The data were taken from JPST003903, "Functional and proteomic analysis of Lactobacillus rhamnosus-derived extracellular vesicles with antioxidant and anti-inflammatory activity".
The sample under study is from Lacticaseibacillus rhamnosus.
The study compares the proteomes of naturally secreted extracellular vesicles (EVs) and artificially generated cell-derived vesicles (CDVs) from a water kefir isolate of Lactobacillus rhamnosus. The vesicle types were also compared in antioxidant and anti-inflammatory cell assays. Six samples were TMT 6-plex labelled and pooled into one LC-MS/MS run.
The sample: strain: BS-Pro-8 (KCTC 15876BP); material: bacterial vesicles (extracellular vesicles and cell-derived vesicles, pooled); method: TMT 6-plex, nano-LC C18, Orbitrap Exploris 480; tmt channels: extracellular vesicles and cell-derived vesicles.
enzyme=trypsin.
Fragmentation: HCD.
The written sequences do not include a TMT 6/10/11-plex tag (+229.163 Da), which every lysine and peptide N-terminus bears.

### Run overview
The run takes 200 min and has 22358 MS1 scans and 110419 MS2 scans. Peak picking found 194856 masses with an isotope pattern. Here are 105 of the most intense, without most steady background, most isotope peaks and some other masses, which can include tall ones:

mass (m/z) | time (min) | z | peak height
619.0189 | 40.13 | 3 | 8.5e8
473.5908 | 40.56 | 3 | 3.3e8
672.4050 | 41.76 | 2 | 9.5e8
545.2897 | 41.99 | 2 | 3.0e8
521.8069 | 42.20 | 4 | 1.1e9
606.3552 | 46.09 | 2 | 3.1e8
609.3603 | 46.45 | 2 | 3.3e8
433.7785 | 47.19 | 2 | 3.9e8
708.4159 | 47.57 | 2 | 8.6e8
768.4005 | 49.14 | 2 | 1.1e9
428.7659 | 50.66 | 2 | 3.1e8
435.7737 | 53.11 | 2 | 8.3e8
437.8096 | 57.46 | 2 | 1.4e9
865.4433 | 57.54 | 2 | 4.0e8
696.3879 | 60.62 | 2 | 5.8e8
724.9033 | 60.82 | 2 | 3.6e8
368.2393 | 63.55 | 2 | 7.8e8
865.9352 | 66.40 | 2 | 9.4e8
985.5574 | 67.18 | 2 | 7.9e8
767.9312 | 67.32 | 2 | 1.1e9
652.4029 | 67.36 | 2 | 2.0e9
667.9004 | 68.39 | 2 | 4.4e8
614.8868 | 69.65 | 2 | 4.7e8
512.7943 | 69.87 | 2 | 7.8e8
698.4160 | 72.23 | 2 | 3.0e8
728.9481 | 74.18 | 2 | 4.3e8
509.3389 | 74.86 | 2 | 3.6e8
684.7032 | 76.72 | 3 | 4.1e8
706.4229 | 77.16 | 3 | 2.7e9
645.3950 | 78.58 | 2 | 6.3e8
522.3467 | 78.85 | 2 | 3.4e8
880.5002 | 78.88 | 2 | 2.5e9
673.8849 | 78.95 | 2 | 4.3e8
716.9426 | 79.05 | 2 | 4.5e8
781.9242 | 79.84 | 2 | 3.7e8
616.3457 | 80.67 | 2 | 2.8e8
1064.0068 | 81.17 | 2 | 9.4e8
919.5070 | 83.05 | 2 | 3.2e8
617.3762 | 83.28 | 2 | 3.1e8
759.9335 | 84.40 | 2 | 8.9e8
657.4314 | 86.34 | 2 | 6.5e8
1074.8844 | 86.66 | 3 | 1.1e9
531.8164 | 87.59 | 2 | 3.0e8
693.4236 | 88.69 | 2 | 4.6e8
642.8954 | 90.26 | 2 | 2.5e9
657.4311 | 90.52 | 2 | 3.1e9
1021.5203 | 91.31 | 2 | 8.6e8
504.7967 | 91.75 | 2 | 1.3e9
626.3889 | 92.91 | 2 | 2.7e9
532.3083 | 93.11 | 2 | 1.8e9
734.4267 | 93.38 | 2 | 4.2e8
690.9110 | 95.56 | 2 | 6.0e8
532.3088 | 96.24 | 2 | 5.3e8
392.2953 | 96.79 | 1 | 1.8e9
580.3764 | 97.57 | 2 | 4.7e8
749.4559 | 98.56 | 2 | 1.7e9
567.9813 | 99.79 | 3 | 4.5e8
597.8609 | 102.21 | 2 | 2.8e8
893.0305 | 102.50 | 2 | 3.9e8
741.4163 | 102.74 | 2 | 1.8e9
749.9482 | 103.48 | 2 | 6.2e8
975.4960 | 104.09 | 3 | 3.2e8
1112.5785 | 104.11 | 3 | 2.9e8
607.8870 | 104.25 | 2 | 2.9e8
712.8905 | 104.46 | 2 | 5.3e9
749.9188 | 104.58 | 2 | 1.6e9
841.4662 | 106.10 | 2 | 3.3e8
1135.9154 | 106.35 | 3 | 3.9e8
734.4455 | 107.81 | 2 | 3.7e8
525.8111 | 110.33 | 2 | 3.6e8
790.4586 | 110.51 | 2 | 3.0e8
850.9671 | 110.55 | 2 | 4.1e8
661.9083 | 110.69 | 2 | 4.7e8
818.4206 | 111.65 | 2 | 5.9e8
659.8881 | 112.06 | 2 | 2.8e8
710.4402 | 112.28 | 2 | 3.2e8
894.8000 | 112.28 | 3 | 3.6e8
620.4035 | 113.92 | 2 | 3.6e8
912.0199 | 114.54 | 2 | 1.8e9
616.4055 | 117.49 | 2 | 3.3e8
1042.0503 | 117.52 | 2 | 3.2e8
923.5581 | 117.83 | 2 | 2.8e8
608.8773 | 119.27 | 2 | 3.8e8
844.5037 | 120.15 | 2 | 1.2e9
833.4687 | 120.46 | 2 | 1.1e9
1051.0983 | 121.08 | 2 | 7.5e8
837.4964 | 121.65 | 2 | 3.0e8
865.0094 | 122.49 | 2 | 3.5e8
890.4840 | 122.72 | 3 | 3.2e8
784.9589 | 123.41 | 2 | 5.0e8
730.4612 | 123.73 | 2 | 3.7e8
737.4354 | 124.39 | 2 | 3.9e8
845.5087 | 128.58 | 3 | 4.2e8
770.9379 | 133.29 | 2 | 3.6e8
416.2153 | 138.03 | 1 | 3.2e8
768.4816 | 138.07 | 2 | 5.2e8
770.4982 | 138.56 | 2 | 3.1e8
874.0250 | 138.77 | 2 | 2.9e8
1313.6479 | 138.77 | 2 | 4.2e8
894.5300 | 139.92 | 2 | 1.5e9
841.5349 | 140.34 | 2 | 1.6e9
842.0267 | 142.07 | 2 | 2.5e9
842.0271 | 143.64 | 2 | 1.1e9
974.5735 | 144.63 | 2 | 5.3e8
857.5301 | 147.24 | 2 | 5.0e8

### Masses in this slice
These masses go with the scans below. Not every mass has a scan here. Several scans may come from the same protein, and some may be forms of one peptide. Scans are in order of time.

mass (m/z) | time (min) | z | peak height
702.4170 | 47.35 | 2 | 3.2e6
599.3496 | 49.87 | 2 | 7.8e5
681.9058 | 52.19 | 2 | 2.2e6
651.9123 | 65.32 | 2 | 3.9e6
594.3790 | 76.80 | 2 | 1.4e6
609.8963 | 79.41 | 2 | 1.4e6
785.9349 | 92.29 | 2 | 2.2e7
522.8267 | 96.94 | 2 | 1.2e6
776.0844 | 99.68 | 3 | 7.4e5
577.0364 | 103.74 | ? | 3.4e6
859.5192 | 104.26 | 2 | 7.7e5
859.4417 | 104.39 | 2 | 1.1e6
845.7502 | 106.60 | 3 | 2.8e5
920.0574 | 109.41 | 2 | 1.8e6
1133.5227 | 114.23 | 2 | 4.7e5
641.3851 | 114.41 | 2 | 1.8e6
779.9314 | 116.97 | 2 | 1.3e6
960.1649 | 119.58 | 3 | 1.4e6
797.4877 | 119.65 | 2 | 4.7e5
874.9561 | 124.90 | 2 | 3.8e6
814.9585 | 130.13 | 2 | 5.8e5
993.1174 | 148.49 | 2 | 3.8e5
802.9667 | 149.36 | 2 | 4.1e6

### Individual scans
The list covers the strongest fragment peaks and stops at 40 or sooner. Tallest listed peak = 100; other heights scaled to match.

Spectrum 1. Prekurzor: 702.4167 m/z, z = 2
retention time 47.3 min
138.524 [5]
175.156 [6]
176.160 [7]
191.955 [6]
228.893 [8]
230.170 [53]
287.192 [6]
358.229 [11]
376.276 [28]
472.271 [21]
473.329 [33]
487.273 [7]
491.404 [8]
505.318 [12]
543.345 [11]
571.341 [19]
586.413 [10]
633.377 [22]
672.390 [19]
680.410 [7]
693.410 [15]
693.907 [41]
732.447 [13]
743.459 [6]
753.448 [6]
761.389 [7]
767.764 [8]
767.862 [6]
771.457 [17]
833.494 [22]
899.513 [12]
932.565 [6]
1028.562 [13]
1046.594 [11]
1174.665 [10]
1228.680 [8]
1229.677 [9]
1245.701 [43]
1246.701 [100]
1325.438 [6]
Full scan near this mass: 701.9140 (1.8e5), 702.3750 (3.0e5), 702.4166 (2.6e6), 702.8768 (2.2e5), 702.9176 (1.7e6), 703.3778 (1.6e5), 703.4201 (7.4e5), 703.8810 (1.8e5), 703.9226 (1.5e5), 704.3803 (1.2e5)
Labelled peaks: 376.276 y(1), 505.318 y(2), 633.377 y(3), 732.447 y(4), 833.494 y(5), 932.565 y(6), 287.192 b(1), 358.229 b(2), 472.271 b(3), 571.341 b(4), 672.390 b(5), 771.457 b(6), 899.513 b(7), 1028.562 b(8), 753.448 b(6)-H2O, 543.345 a(4), 743.459 a(6), 693.410 prec-H2O²⁺, 693.907 prec-NH3²⁺, 230.170 tag ion
Ranking:
- GANVTVQEK (confidence 99%)
Protein: ABC transporter permease (BWR10_05615, A0A807RJZ0)

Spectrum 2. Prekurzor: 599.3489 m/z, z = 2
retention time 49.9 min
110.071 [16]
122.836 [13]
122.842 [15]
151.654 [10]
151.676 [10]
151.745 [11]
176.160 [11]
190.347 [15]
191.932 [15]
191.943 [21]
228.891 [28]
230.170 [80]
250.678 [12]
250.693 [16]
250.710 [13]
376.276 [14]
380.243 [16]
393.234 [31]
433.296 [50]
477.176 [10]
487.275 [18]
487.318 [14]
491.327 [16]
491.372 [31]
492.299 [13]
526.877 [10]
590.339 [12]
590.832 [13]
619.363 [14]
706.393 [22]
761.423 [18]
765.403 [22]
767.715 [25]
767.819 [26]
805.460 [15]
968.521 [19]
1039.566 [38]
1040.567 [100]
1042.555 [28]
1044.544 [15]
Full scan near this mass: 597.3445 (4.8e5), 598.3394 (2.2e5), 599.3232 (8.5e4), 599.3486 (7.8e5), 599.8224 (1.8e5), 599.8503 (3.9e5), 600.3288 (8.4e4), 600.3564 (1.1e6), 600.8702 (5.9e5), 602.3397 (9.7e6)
Labelled peaks: 376.276 y(1), 433.296 y(2), 619.363 y(4), 706.393 y(5), 805.460 y(6), 393.234 b(1), 492.299 b(2), 765.403 b(5), 590.339 prec-H2O²⁺, 590.832 prec-NH3²⁺, 230.170 tag ion
Ranking:
- YVSADGK (confidence 99%)
Protein: Transcription-repair-coupling factor (mfd, A0AAX0JZ40)

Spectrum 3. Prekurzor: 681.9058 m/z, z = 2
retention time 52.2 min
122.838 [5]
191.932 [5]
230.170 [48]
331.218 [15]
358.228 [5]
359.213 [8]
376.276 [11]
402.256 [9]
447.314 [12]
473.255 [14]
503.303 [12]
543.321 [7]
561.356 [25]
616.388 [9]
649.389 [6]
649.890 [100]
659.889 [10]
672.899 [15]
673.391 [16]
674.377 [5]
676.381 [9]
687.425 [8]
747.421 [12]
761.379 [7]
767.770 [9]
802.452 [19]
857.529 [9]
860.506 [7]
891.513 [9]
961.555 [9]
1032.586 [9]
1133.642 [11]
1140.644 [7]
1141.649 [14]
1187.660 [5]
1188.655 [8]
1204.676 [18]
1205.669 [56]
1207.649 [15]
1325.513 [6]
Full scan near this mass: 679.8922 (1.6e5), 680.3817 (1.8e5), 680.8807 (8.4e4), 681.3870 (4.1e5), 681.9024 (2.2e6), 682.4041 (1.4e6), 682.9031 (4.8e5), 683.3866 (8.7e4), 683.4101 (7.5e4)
Labelled peaks: 376.276 y(1), 447.314 y(2), 561.356 y(3), 676.381 y(4), 747.421 y(5), 860.506 y(6), 961.555 y(7), 1032.586 y(8), 331.218 b(1), 402.256 b(2), 503.303 b(3), 616.388 b(4), 687.425 b(5), 802.452 b(6), 672.899 prec-H2O²⁺, 673.391 prec-NH3²⁺, 230.170 tag ion
Ranking:
- TATLADNAK (confidence 99%)
Protein: ABC transporter permease (BWR10_05615, A0A807RJZ0)

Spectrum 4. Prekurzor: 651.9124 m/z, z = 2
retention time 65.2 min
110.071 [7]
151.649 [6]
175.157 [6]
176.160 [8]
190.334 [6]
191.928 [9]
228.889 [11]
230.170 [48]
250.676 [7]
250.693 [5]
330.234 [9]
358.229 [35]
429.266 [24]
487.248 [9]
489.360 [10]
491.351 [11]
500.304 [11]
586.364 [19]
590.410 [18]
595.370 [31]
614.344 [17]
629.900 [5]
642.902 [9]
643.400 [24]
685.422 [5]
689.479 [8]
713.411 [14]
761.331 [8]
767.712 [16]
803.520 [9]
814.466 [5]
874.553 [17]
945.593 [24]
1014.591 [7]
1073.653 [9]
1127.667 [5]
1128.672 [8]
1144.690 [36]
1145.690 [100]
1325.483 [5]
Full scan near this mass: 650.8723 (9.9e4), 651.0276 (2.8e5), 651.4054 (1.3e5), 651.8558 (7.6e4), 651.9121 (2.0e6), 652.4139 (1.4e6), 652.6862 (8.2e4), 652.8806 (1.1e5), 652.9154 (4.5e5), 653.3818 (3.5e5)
Labelled peaks: 590.410 y(3), 689.479 y(4), 874.553 y(6), 945.593 y(7), 358.229 b(1), 429.266 b(2), 614.344 b(4), 713.411 b(5), 330.234 a(1), 685.422 a(5), 642.902 prec-H2O²⁺, 643.400 prec-NH3²⁺, 230.170 tag ion
Ranking:
- QANAVLTK (confidence 80%)
- QANAVTLK (confidence 5%)
- QAANVLTK (confidence 5%)
Two adjacent residues could be the other way round.
Protein: MFS transporter (BWR10_09870, A0AAX0K1N8), if the peptide is right

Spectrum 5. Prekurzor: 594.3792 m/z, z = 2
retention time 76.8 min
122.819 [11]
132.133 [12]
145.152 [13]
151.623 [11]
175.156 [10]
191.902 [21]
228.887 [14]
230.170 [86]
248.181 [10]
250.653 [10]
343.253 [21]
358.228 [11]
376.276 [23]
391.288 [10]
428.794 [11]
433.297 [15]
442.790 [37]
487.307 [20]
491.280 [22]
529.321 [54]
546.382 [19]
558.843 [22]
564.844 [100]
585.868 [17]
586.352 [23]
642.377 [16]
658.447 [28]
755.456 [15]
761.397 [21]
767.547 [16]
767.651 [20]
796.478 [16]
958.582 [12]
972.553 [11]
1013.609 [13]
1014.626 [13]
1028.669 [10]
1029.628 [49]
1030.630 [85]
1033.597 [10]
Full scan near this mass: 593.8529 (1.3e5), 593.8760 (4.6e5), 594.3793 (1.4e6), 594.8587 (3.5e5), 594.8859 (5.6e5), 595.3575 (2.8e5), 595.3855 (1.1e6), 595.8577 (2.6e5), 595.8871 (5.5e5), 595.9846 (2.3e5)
Labelled peaks: 376.276 y(1), 433.297 y(2), 546.382 y(3), 358.228 b(2), 642.377 b(5), 755.456 b(6), 585.868 prec-NH3²⁺, 230.170 tag ion
Ranking:
- GAGNLLGK (confidence 90%)
Protein: Transcription-repair-coupling factor (mfd, A0AAX0JZ40)

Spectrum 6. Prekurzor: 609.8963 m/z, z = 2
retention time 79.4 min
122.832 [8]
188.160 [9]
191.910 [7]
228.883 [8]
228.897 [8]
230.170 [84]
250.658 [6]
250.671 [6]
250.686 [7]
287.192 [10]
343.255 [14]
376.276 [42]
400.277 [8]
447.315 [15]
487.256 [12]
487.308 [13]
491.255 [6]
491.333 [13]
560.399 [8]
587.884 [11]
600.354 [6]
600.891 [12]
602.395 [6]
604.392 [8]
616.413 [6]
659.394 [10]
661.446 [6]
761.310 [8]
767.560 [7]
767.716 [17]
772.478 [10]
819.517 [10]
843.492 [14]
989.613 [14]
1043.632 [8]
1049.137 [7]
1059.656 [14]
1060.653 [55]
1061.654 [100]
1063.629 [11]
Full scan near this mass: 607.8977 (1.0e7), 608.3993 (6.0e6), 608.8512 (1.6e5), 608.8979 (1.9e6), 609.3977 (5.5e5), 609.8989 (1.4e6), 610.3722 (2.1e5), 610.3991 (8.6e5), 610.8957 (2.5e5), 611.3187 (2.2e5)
Labelled peaks: 376.276 y(1), 447.315 y(2), 560.399 y(3), 661.446 y(4), 819.517 y(6), 287.192 b(1), 400.277 b(2), 487.308 b(3), 659.394 b(5), 772.478 b(6), 600.891 prec-H2O²⁺, 230.170 tag ion
Ranking:
- GLSATLAK (confidence 99%)
Protein: ABC transporter permease (BWR10_05615, A0A807RJZ0)

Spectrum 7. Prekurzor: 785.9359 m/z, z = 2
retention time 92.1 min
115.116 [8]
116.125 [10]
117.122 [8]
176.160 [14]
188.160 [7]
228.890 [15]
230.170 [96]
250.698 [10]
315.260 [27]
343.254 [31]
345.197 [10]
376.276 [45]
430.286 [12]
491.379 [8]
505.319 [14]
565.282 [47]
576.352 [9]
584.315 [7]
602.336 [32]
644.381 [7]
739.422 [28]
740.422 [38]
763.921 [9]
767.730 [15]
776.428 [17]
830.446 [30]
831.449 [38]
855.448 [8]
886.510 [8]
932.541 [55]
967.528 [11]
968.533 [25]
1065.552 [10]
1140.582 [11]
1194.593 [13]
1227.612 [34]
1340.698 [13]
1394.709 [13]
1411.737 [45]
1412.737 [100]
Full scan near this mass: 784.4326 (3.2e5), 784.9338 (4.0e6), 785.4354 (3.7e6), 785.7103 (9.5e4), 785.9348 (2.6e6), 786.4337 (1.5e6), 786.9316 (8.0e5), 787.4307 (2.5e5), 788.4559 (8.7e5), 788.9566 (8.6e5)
Labelled peaks: 584.315 y(5), 345.197 b(1), 644.381 b(4), 886.510 b(6), 430.286 a(2), 230.170 tag ion
Ranking:
- DLSVIETPPTNR (confidence 80%)
- something else (confidence 20%)
Protein: Transcription-repair-coupling factor (mfd, A0AAX0JZ40), if the peptide is right

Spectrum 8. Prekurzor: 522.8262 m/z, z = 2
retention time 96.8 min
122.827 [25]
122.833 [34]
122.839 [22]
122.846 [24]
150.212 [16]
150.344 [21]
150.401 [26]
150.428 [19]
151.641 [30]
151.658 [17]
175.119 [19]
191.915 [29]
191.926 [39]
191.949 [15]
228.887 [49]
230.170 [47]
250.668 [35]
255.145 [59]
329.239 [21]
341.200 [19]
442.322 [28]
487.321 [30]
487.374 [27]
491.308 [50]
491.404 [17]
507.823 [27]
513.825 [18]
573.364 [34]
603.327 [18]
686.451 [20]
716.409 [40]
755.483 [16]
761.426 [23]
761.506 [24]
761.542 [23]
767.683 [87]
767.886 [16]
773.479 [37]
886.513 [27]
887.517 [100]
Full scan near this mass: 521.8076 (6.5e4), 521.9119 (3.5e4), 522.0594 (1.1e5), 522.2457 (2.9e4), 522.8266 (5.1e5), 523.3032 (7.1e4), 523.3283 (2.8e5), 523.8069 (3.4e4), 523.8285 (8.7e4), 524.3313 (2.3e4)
Labelled peaks: 175.119 y(1), 603.327 y(5), 716.409 y(6), 329.239 b(1), 442.322 b(2), 573.364 b(3), 686.451 b(4), 773.479 b(5), 255.145 y(2)-NH3, 513.825 prec-H2O²⁺, 230.170 tag ion
Ranking:
- VLMLSPR (confidence 85%)
- something else (confidence 15%)
Protein: ABC transporter permease (BWR10_05615, A0A807RJZ0)

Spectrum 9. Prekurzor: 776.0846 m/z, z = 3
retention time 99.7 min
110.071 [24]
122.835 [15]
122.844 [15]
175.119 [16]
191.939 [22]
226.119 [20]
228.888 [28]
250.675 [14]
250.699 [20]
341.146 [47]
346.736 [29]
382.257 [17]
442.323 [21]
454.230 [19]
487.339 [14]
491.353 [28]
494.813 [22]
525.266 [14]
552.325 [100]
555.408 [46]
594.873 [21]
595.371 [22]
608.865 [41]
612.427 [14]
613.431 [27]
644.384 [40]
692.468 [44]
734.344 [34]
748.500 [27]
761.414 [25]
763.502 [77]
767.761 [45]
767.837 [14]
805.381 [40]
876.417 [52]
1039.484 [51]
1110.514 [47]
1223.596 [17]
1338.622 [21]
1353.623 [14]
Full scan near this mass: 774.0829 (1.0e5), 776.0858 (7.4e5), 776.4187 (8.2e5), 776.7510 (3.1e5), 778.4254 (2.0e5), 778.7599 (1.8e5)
Labelled peaks: 175.119 y(1), 734.344 y(7), 805.381 y(8), 876.417 y(9), 1039.484 y(10), 1110.514 y(11), 1223.596 y(12), 1338.622 y(13), 442.323 b(2), 555.408 b(3), 692.468 b(4), 346.736 b(4)²⁺, 763.502 b(5), 382.257 b(5)²⁺, 494.813 b(7)²⁺, 552.325 b(8)²⁺, 608.865 b(9)²⁺, 644.384 b(10)²⁺, 226.119 int PQ, 341.146 int PQD, 454.230 int PQDI, 525.266 int PQDIA, 110.071 imm H
Ranking:
- VILHAPQDIAYAAGSSEAQR (confidence 99%)
Protein: ABC transporter permease (BWR10_05615, A0A807RJZ0)

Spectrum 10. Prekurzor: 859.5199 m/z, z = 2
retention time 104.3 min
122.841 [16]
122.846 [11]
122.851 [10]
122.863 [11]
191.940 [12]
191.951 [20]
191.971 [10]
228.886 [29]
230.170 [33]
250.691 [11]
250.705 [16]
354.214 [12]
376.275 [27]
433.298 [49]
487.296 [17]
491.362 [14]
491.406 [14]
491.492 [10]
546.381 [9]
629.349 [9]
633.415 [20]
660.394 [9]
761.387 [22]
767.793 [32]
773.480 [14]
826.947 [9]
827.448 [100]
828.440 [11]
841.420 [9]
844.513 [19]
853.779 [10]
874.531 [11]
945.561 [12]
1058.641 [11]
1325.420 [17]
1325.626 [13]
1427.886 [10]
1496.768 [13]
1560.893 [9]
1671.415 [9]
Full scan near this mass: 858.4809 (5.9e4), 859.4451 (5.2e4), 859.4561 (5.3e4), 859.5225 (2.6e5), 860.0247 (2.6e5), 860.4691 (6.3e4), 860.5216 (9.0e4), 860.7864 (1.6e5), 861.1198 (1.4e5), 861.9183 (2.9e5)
Labelled peaks: 376.275 y(1), 844.513 y(6), 945.561 y(7), 1058.641 y(8), 660.394 b(4), 773.480 b(5), 874.531 b(6), 230.170 tag ion
Ranking:
- MTVVLTPQATAK (confidence 90%)
Protein: Transcription-repair-coupling factor (mfd, A0AAX0JZ40)

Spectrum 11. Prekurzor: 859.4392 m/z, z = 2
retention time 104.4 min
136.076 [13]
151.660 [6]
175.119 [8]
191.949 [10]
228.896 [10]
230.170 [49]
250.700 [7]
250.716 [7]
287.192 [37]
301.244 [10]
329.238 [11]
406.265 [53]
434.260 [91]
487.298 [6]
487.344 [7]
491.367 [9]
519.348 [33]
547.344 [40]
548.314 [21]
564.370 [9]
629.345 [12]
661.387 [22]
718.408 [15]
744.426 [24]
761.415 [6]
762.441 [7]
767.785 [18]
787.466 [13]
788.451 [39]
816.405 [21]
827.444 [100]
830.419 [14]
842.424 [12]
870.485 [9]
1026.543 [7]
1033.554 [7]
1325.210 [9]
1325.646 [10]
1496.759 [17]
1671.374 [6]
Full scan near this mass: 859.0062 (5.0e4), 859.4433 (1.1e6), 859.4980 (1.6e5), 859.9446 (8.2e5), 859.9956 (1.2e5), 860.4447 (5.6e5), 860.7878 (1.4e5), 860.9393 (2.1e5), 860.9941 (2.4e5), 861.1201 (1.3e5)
Labelled peaks: 175.119 y(1), 329.238 b(1), 629.345 b(4), 870.485 b(6), 1033.554 b(7), 1325.646 y(11)-CH4SO, 301.244 a(1), 827.444 prec-CH4SO²⁺, 136.076 imm Y, 230.170 tag ion
Ranking:
- VNADQLYYLM[Oxidation]SR (confidence 90%)
Protein: ABC transporter permease (BWR10_05615, A0A807RJZ0)

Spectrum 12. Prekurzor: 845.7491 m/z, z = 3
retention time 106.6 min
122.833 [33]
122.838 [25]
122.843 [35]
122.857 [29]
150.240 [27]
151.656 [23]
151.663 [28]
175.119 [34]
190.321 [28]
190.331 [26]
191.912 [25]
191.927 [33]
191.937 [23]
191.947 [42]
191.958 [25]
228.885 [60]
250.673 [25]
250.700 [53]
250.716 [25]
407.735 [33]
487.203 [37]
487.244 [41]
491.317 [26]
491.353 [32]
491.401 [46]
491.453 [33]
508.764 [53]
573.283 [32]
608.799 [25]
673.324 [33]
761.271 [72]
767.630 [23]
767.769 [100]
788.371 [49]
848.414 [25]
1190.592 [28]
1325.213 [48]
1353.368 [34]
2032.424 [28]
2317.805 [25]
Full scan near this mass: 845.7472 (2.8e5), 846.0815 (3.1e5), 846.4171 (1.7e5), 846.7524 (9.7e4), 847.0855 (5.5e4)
Labelled peaks: 175.119 y(1), 1190.592 y(10), 407.735 b(5)²⁺, 508.764 b(7)²⁺, 573.283 b(8)²⁺, 608.799 b(9)²⁺, 673.324 b(10)²⁺, 788.371 b(12)²⁺
Ranking:
- IREADSDEAETEISEDLIDR (confidence 90%)
Protein: Transcription-repair-coupling factor (mfd, A0AAX0JZ40)

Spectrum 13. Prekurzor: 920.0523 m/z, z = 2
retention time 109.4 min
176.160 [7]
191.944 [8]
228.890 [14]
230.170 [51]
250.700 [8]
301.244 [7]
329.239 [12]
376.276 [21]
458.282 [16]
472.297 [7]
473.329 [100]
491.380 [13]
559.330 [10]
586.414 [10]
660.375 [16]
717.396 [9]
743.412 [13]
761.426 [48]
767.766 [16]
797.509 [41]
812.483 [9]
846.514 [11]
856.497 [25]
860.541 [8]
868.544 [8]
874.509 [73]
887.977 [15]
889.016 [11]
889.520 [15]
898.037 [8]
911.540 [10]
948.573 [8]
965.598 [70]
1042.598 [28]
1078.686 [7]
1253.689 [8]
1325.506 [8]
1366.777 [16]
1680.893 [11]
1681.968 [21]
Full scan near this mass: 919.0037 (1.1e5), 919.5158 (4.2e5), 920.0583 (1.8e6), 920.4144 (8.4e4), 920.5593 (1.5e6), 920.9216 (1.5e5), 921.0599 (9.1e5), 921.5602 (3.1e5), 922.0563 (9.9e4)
Labelled peaks: 376.276 y(1), 473.329 y(2), 586.414 y(3), 797.509 y(5), 868.544 y(6), 965.598 y(7), 1078.686 y(8), 329.239 b(1), 458.282 b(2), 559.330 b(3), 660.375 b(4), 761.426 b(5), 874.509 b(6), 1042.598 b(8), 1253.689 b(10), 1366.777 b(11), 948.573 y(7)-NH3, 743.412 b(5)-H2O, 856.497 b(6)-H2O, 301.244 a(1), 846.514 a(6), 911.540 prec-NH3²⁺, 230.170 tag ion
Ranking:
- VETTTLPAPNLPK (confidence 99%)
Protein: ABC transporter permease (BWR10_05615, A0A807RJZ0)

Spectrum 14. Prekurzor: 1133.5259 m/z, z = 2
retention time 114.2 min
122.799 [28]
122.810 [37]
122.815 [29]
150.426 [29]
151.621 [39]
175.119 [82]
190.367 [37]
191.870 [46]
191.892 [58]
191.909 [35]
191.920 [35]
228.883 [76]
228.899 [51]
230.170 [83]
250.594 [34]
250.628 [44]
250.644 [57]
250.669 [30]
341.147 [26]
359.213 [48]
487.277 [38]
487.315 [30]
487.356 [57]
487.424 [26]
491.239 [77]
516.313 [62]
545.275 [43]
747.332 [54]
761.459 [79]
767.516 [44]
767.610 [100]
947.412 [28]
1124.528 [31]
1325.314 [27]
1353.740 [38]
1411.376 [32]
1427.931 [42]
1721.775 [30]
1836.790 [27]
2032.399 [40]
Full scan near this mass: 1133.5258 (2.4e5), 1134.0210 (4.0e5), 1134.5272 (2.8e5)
Labelled peaks: 175.119 y(1), 516.313 y(4), 1721.775 y(15), 1836.790 y(16), 359.213 b(1), 545.275 b(3), 747.332 b(5), 947.412 b(7), 1124.528 prec-H2O²⁺, 230.170 tag ion
Ranking:
- EADSDEAETEISEDLIDR (confidence 90%)
Protein: Transcription-repair-coupling factor (mfd, A0AAX0JZ40)

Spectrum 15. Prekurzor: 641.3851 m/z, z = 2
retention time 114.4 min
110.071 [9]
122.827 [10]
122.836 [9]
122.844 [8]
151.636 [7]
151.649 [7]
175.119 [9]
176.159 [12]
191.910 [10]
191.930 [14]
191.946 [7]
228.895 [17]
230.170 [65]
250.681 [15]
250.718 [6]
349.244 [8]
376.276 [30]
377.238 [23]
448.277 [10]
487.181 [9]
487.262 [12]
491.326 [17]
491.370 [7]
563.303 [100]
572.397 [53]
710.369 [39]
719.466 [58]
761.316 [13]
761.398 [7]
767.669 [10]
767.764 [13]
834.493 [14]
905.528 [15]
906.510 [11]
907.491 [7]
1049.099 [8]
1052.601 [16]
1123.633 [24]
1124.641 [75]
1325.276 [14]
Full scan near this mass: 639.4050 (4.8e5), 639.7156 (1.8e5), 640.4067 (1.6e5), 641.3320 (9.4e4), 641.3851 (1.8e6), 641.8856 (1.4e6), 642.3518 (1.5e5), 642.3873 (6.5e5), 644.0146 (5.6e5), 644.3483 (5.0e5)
Labelled peaks: 376.276 y(1), 572.397 y(3), 719.466 y(4), 834.493 y(5), 905.528 y(6), 377.238 b(1), 448.277 b(2), 563.303 b(3), 710.369 b(4), 349.244 a(1), 230.170 tag ion
Ranking:
- FADFPVK (confidence 99%)
Protein: Transcription-repair-coupling factor (mfd, A0AAX0JZ40)

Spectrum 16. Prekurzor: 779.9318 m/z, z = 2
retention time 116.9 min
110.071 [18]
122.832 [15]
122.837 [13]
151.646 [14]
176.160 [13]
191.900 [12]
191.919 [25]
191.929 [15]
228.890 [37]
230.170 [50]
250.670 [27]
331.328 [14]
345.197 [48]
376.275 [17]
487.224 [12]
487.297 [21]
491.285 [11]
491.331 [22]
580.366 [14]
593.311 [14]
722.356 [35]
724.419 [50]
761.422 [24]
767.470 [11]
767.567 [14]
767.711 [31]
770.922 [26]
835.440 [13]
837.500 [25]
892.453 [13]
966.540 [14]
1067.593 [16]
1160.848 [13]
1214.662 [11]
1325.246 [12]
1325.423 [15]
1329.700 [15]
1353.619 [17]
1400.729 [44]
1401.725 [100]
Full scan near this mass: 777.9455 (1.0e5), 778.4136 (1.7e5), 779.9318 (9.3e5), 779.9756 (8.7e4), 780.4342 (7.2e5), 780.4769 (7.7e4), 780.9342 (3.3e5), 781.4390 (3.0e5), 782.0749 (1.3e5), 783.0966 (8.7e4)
Labelled peaks: 376.275 y(1), 580.366 y(3), 724.419 y(5), 837.500 y(6), 966.540 y(7), 1067.593 y(8), 1214.662 y(9), 345.197 b(1), 593.311 b(3), 722.356 b(4), 835.440 b(5), 892.453 b(6), 770.922 prec-H2O²⁺, 230.170 tag ion
Ranking:
- DFTELGSGFK (confidence 99%)
Protein: Transcription-repair-coupling factor (mfd, A0AAX0JZ40)

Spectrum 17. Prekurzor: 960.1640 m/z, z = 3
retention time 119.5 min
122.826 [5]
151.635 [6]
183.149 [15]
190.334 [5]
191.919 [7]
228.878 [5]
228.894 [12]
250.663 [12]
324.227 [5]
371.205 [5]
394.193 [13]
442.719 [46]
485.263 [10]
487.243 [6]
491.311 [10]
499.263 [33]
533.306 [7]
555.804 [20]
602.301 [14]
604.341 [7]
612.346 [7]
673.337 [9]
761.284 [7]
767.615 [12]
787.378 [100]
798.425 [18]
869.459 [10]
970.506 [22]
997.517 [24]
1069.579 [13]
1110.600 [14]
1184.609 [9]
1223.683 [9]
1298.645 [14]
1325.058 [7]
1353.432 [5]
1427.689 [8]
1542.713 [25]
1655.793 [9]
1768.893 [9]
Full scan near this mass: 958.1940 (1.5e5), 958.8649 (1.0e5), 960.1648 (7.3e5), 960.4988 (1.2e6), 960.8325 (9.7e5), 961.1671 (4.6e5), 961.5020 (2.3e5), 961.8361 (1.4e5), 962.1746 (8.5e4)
Labelled peaks: 533.306 y(5), 604.341 y(6), 371.205 y(7)²⁺, 798.425 y(8), 869.459 y(9), 970.506 y(10), 1069.579 y(11), 1184.609 y(12), 1298.645 y(13), 1427.689 y(14), 1542.713 y(15), 1655.793 y(16), 1768.893 y(17), 602.301 b(4), 673.337 b(5), 787.378 b(6), 997.517 b(8), 1110.600 b(9), 1223.683 b(10), 324.227 int PIL
Ranking:
- AEGDANPILLIDENDVTAGHAASVTR (confidence 99%)
Protein: ABC transporter permease (BWR10_05615, A0A807RJZ0)

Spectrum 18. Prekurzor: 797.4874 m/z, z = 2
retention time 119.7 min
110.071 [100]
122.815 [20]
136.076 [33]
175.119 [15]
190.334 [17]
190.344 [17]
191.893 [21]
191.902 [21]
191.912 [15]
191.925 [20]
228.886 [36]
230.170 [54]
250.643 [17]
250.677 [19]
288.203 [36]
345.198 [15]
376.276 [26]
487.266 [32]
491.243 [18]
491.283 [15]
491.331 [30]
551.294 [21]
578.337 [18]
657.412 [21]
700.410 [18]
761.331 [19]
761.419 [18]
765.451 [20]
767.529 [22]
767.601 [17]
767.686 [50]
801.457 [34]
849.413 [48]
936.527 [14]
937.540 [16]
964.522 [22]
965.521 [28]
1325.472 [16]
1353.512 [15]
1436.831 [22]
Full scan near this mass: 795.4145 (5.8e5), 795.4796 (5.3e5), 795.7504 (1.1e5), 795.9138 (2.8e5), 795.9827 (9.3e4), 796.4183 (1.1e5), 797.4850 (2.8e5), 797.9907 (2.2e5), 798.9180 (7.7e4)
Labelled peaks: 376.276 y(1), 578.337 y(3), 937.540 y(6), 657.412 b(4), 230.170 tag ion
Ranking:
- QTVVFLVSDK (confidence 25%)
- something else (confidence 75%)
Protein: Transcription-repair-coupling factor (mfd, A0AAX0JZ40), if the peptide is right

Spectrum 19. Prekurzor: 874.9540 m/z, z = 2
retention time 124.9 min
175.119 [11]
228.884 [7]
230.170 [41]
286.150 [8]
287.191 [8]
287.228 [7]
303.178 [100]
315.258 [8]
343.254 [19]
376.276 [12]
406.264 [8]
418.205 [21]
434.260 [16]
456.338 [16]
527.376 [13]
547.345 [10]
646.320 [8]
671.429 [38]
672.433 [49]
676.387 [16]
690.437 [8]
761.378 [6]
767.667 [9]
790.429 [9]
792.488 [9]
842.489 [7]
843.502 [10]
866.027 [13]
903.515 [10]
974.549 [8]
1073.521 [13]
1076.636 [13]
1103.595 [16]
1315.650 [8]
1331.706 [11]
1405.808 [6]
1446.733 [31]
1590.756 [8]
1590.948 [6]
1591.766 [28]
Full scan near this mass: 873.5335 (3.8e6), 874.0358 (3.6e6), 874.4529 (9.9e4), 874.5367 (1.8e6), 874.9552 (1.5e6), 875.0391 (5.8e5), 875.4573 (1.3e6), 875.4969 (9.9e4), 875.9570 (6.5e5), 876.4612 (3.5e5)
Labelled peaks: 175.119 y(1), 303.178 y(2), 418.205 y(3), 646.320 y(5), 1073.521 y(10), 1315.650 y(12), 287.191 b(1), 434.260 b(2), 547.345 b(3), 676.387 b(4), 790.429 b(6), 903.515 b(7), 974.549 b(8), 1103.595 b(9), 1331.706 b(11), 1446.733 b(12), 286.150 y(2)-NH3, 406.264 a(2), 230.170 tag ion
Ranking:
- GFLEGGLAEIDDQR (confidence 99%)
Protein: ABC transporter permease (BWR10_05615, A0A807RJZ0)
Probably co-isolated: ILAYTLGNPPTK, charge 2, m/z 873.54; its peaks: 376.276 y(1), 456.338 b(2), 527.376 b(3), 671.429 y(4), 690.437 b(4), 842.489 y(6)

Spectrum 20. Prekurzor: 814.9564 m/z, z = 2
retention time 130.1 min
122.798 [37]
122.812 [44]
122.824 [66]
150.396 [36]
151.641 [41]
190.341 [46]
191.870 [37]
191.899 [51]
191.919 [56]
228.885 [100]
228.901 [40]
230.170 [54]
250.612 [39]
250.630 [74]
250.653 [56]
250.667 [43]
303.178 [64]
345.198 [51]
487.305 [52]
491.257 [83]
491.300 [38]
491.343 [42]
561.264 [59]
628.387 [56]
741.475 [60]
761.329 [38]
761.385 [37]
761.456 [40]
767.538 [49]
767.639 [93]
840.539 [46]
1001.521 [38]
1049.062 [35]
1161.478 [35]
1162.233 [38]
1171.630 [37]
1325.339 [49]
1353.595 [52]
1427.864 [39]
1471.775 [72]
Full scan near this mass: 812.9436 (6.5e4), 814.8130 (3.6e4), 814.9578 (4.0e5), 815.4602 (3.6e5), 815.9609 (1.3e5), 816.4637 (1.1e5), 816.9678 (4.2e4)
Labelled peaks: 303.178 y(2), 561.264 y(4), 1001.521 y(8), 1171.630 y(10), 345.198 b(1), 628.387 b(4), 741.475 b(5), 840.539 b(6), 487.305 a(3), 230.170 tag ion
Ranking:
- DLGLLVIDEEQR (confidence 99%)
Protein: Transcription-repair-coupling factor (mfd, A0AAX0JZ40)

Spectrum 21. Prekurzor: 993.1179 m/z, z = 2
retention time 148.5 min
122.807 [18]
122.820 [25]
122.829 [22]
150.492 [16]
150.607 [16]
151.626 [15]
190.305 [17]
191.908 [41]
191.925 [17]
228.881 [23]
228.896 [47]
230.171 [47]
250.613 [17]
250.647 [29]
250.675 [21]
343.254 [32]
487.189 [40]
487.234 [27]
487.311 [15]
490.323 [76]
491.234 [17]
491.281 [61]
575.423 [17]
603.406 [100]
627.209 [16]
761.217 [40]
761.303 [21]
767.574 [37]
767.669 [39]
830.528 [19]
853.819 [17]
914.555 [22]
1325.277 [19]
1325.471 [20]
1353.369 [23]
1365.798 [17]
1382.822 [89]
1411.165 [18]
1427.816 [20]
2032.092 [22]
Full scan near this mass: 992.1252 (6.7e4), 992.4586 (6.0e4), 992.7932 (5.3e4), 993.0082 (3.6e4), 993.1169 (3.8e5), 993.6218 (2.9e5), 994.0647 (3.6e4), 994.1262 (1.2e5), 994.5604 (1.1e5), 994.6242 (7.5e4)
Labelled peaks: 830.528 y(5), 343.254 b(1), 490.323 b(2), 603.406 b(3), 914.555 b(6), 1382.822 b(10), 487.311 y(2)-NH3, 1365.798 b(10)-NH3, 230.171 tag ion
Ranking:
- LFIPVDQLNLVQK (confidence 75%)
- something else (confidence 25%)
Protein: Transcription-repair-coupling factor (mfd, A0AAX0JZ40), if the peptide is right

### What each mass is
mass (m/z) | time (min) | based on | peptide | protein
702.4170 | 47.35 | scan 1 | GANVTVQEK | ABC transporter permease (A0A807RJZ0)
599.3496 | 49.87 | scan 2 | YVSADGK | mfd
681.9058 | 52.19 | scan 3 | TATLADNAK | ABC transporter permease (A0A807RJZ0)
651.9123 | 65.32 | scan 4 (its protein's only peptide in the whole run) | QANAVLTK (uncertain) | MFS transporter (A0AAX0K1N8), if the peptide is right (rests on one peptide)
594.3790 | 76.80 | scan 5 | GAGNLLGK | mfd
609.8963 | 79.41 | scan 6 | GLSATLAK | ABC transporter permease (A0A807RJZ0)
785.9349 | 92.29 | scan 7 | DLSVIETPPTNR (uncertain) | mfd, if the peptide is right
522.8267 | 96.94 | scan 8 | VLMLSPR | ABC transporter permease (A0A807RJZ0)
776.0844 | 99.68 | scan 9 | VILHAPQDIAYAAGSSEAQR | ABC transporter permease (A0A807RJZ0)
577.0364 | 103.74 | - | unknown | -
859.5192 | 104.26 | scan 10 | MTVVLTPQATAK | mfd
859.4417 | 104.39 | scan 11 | VNADQLYYLM[Oxidation]SR | ABC transporter permease (A0A807RJZ0)
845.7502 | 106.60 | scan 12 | IREADSDEAETEISEDLIDR | mfd
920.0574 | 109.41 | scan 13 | VETTTLPAPNLPK | ABC transporter permease (A0A807RJZ0)
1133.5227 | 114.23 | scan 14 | EADSDEAETEISEDLIDR | mfd
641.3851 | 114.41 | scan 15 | FADFPVK | mfd
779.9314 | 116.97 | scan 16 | DFTELGSGFK | mfd
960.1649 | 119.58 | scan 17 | AEGDANPILLIDENDVTAGHAASVTR | ABC transporter permease (A0A807RJZ0)
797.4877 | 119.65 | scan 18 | QTVVFLVSDK (only a guess) | mfd, if the peptide is right
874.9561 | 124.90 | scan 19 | GFLEGGLAEIDDQR | ABC transporter permease (A0A807RJZ0)
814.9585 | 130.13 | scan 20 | DLGLLVIDEEQR | mfd
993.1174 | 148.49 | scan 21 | LFIPVDQLNLVQK (uncertain) | mfd, if the peptide is right
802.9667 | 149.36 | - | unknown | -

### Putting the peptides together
- Scans 1, 3, 6, 8, 9, 11, 13, 17 and 19: 9 peptides of ABC transporter permease (BWR10_05615, A0A807RJZ0). These scans cover residues 2-14, 32-51, 104-112, 152-160, 254-306 and 312-325 of its 343 residues.
- Scans 2, 5, 10, 12, 14, 15, 16 and 20: 8 peptides of Transcription-repair-coupling factor (mfd, A0AAX0JZ40). These scans cover residues 550-556, 691-697, 740-751, 953-962, 972-979, 1043-1062 and 1098-1109 of its 1175 residues. Scans 7, 18 and 21 may belong here too.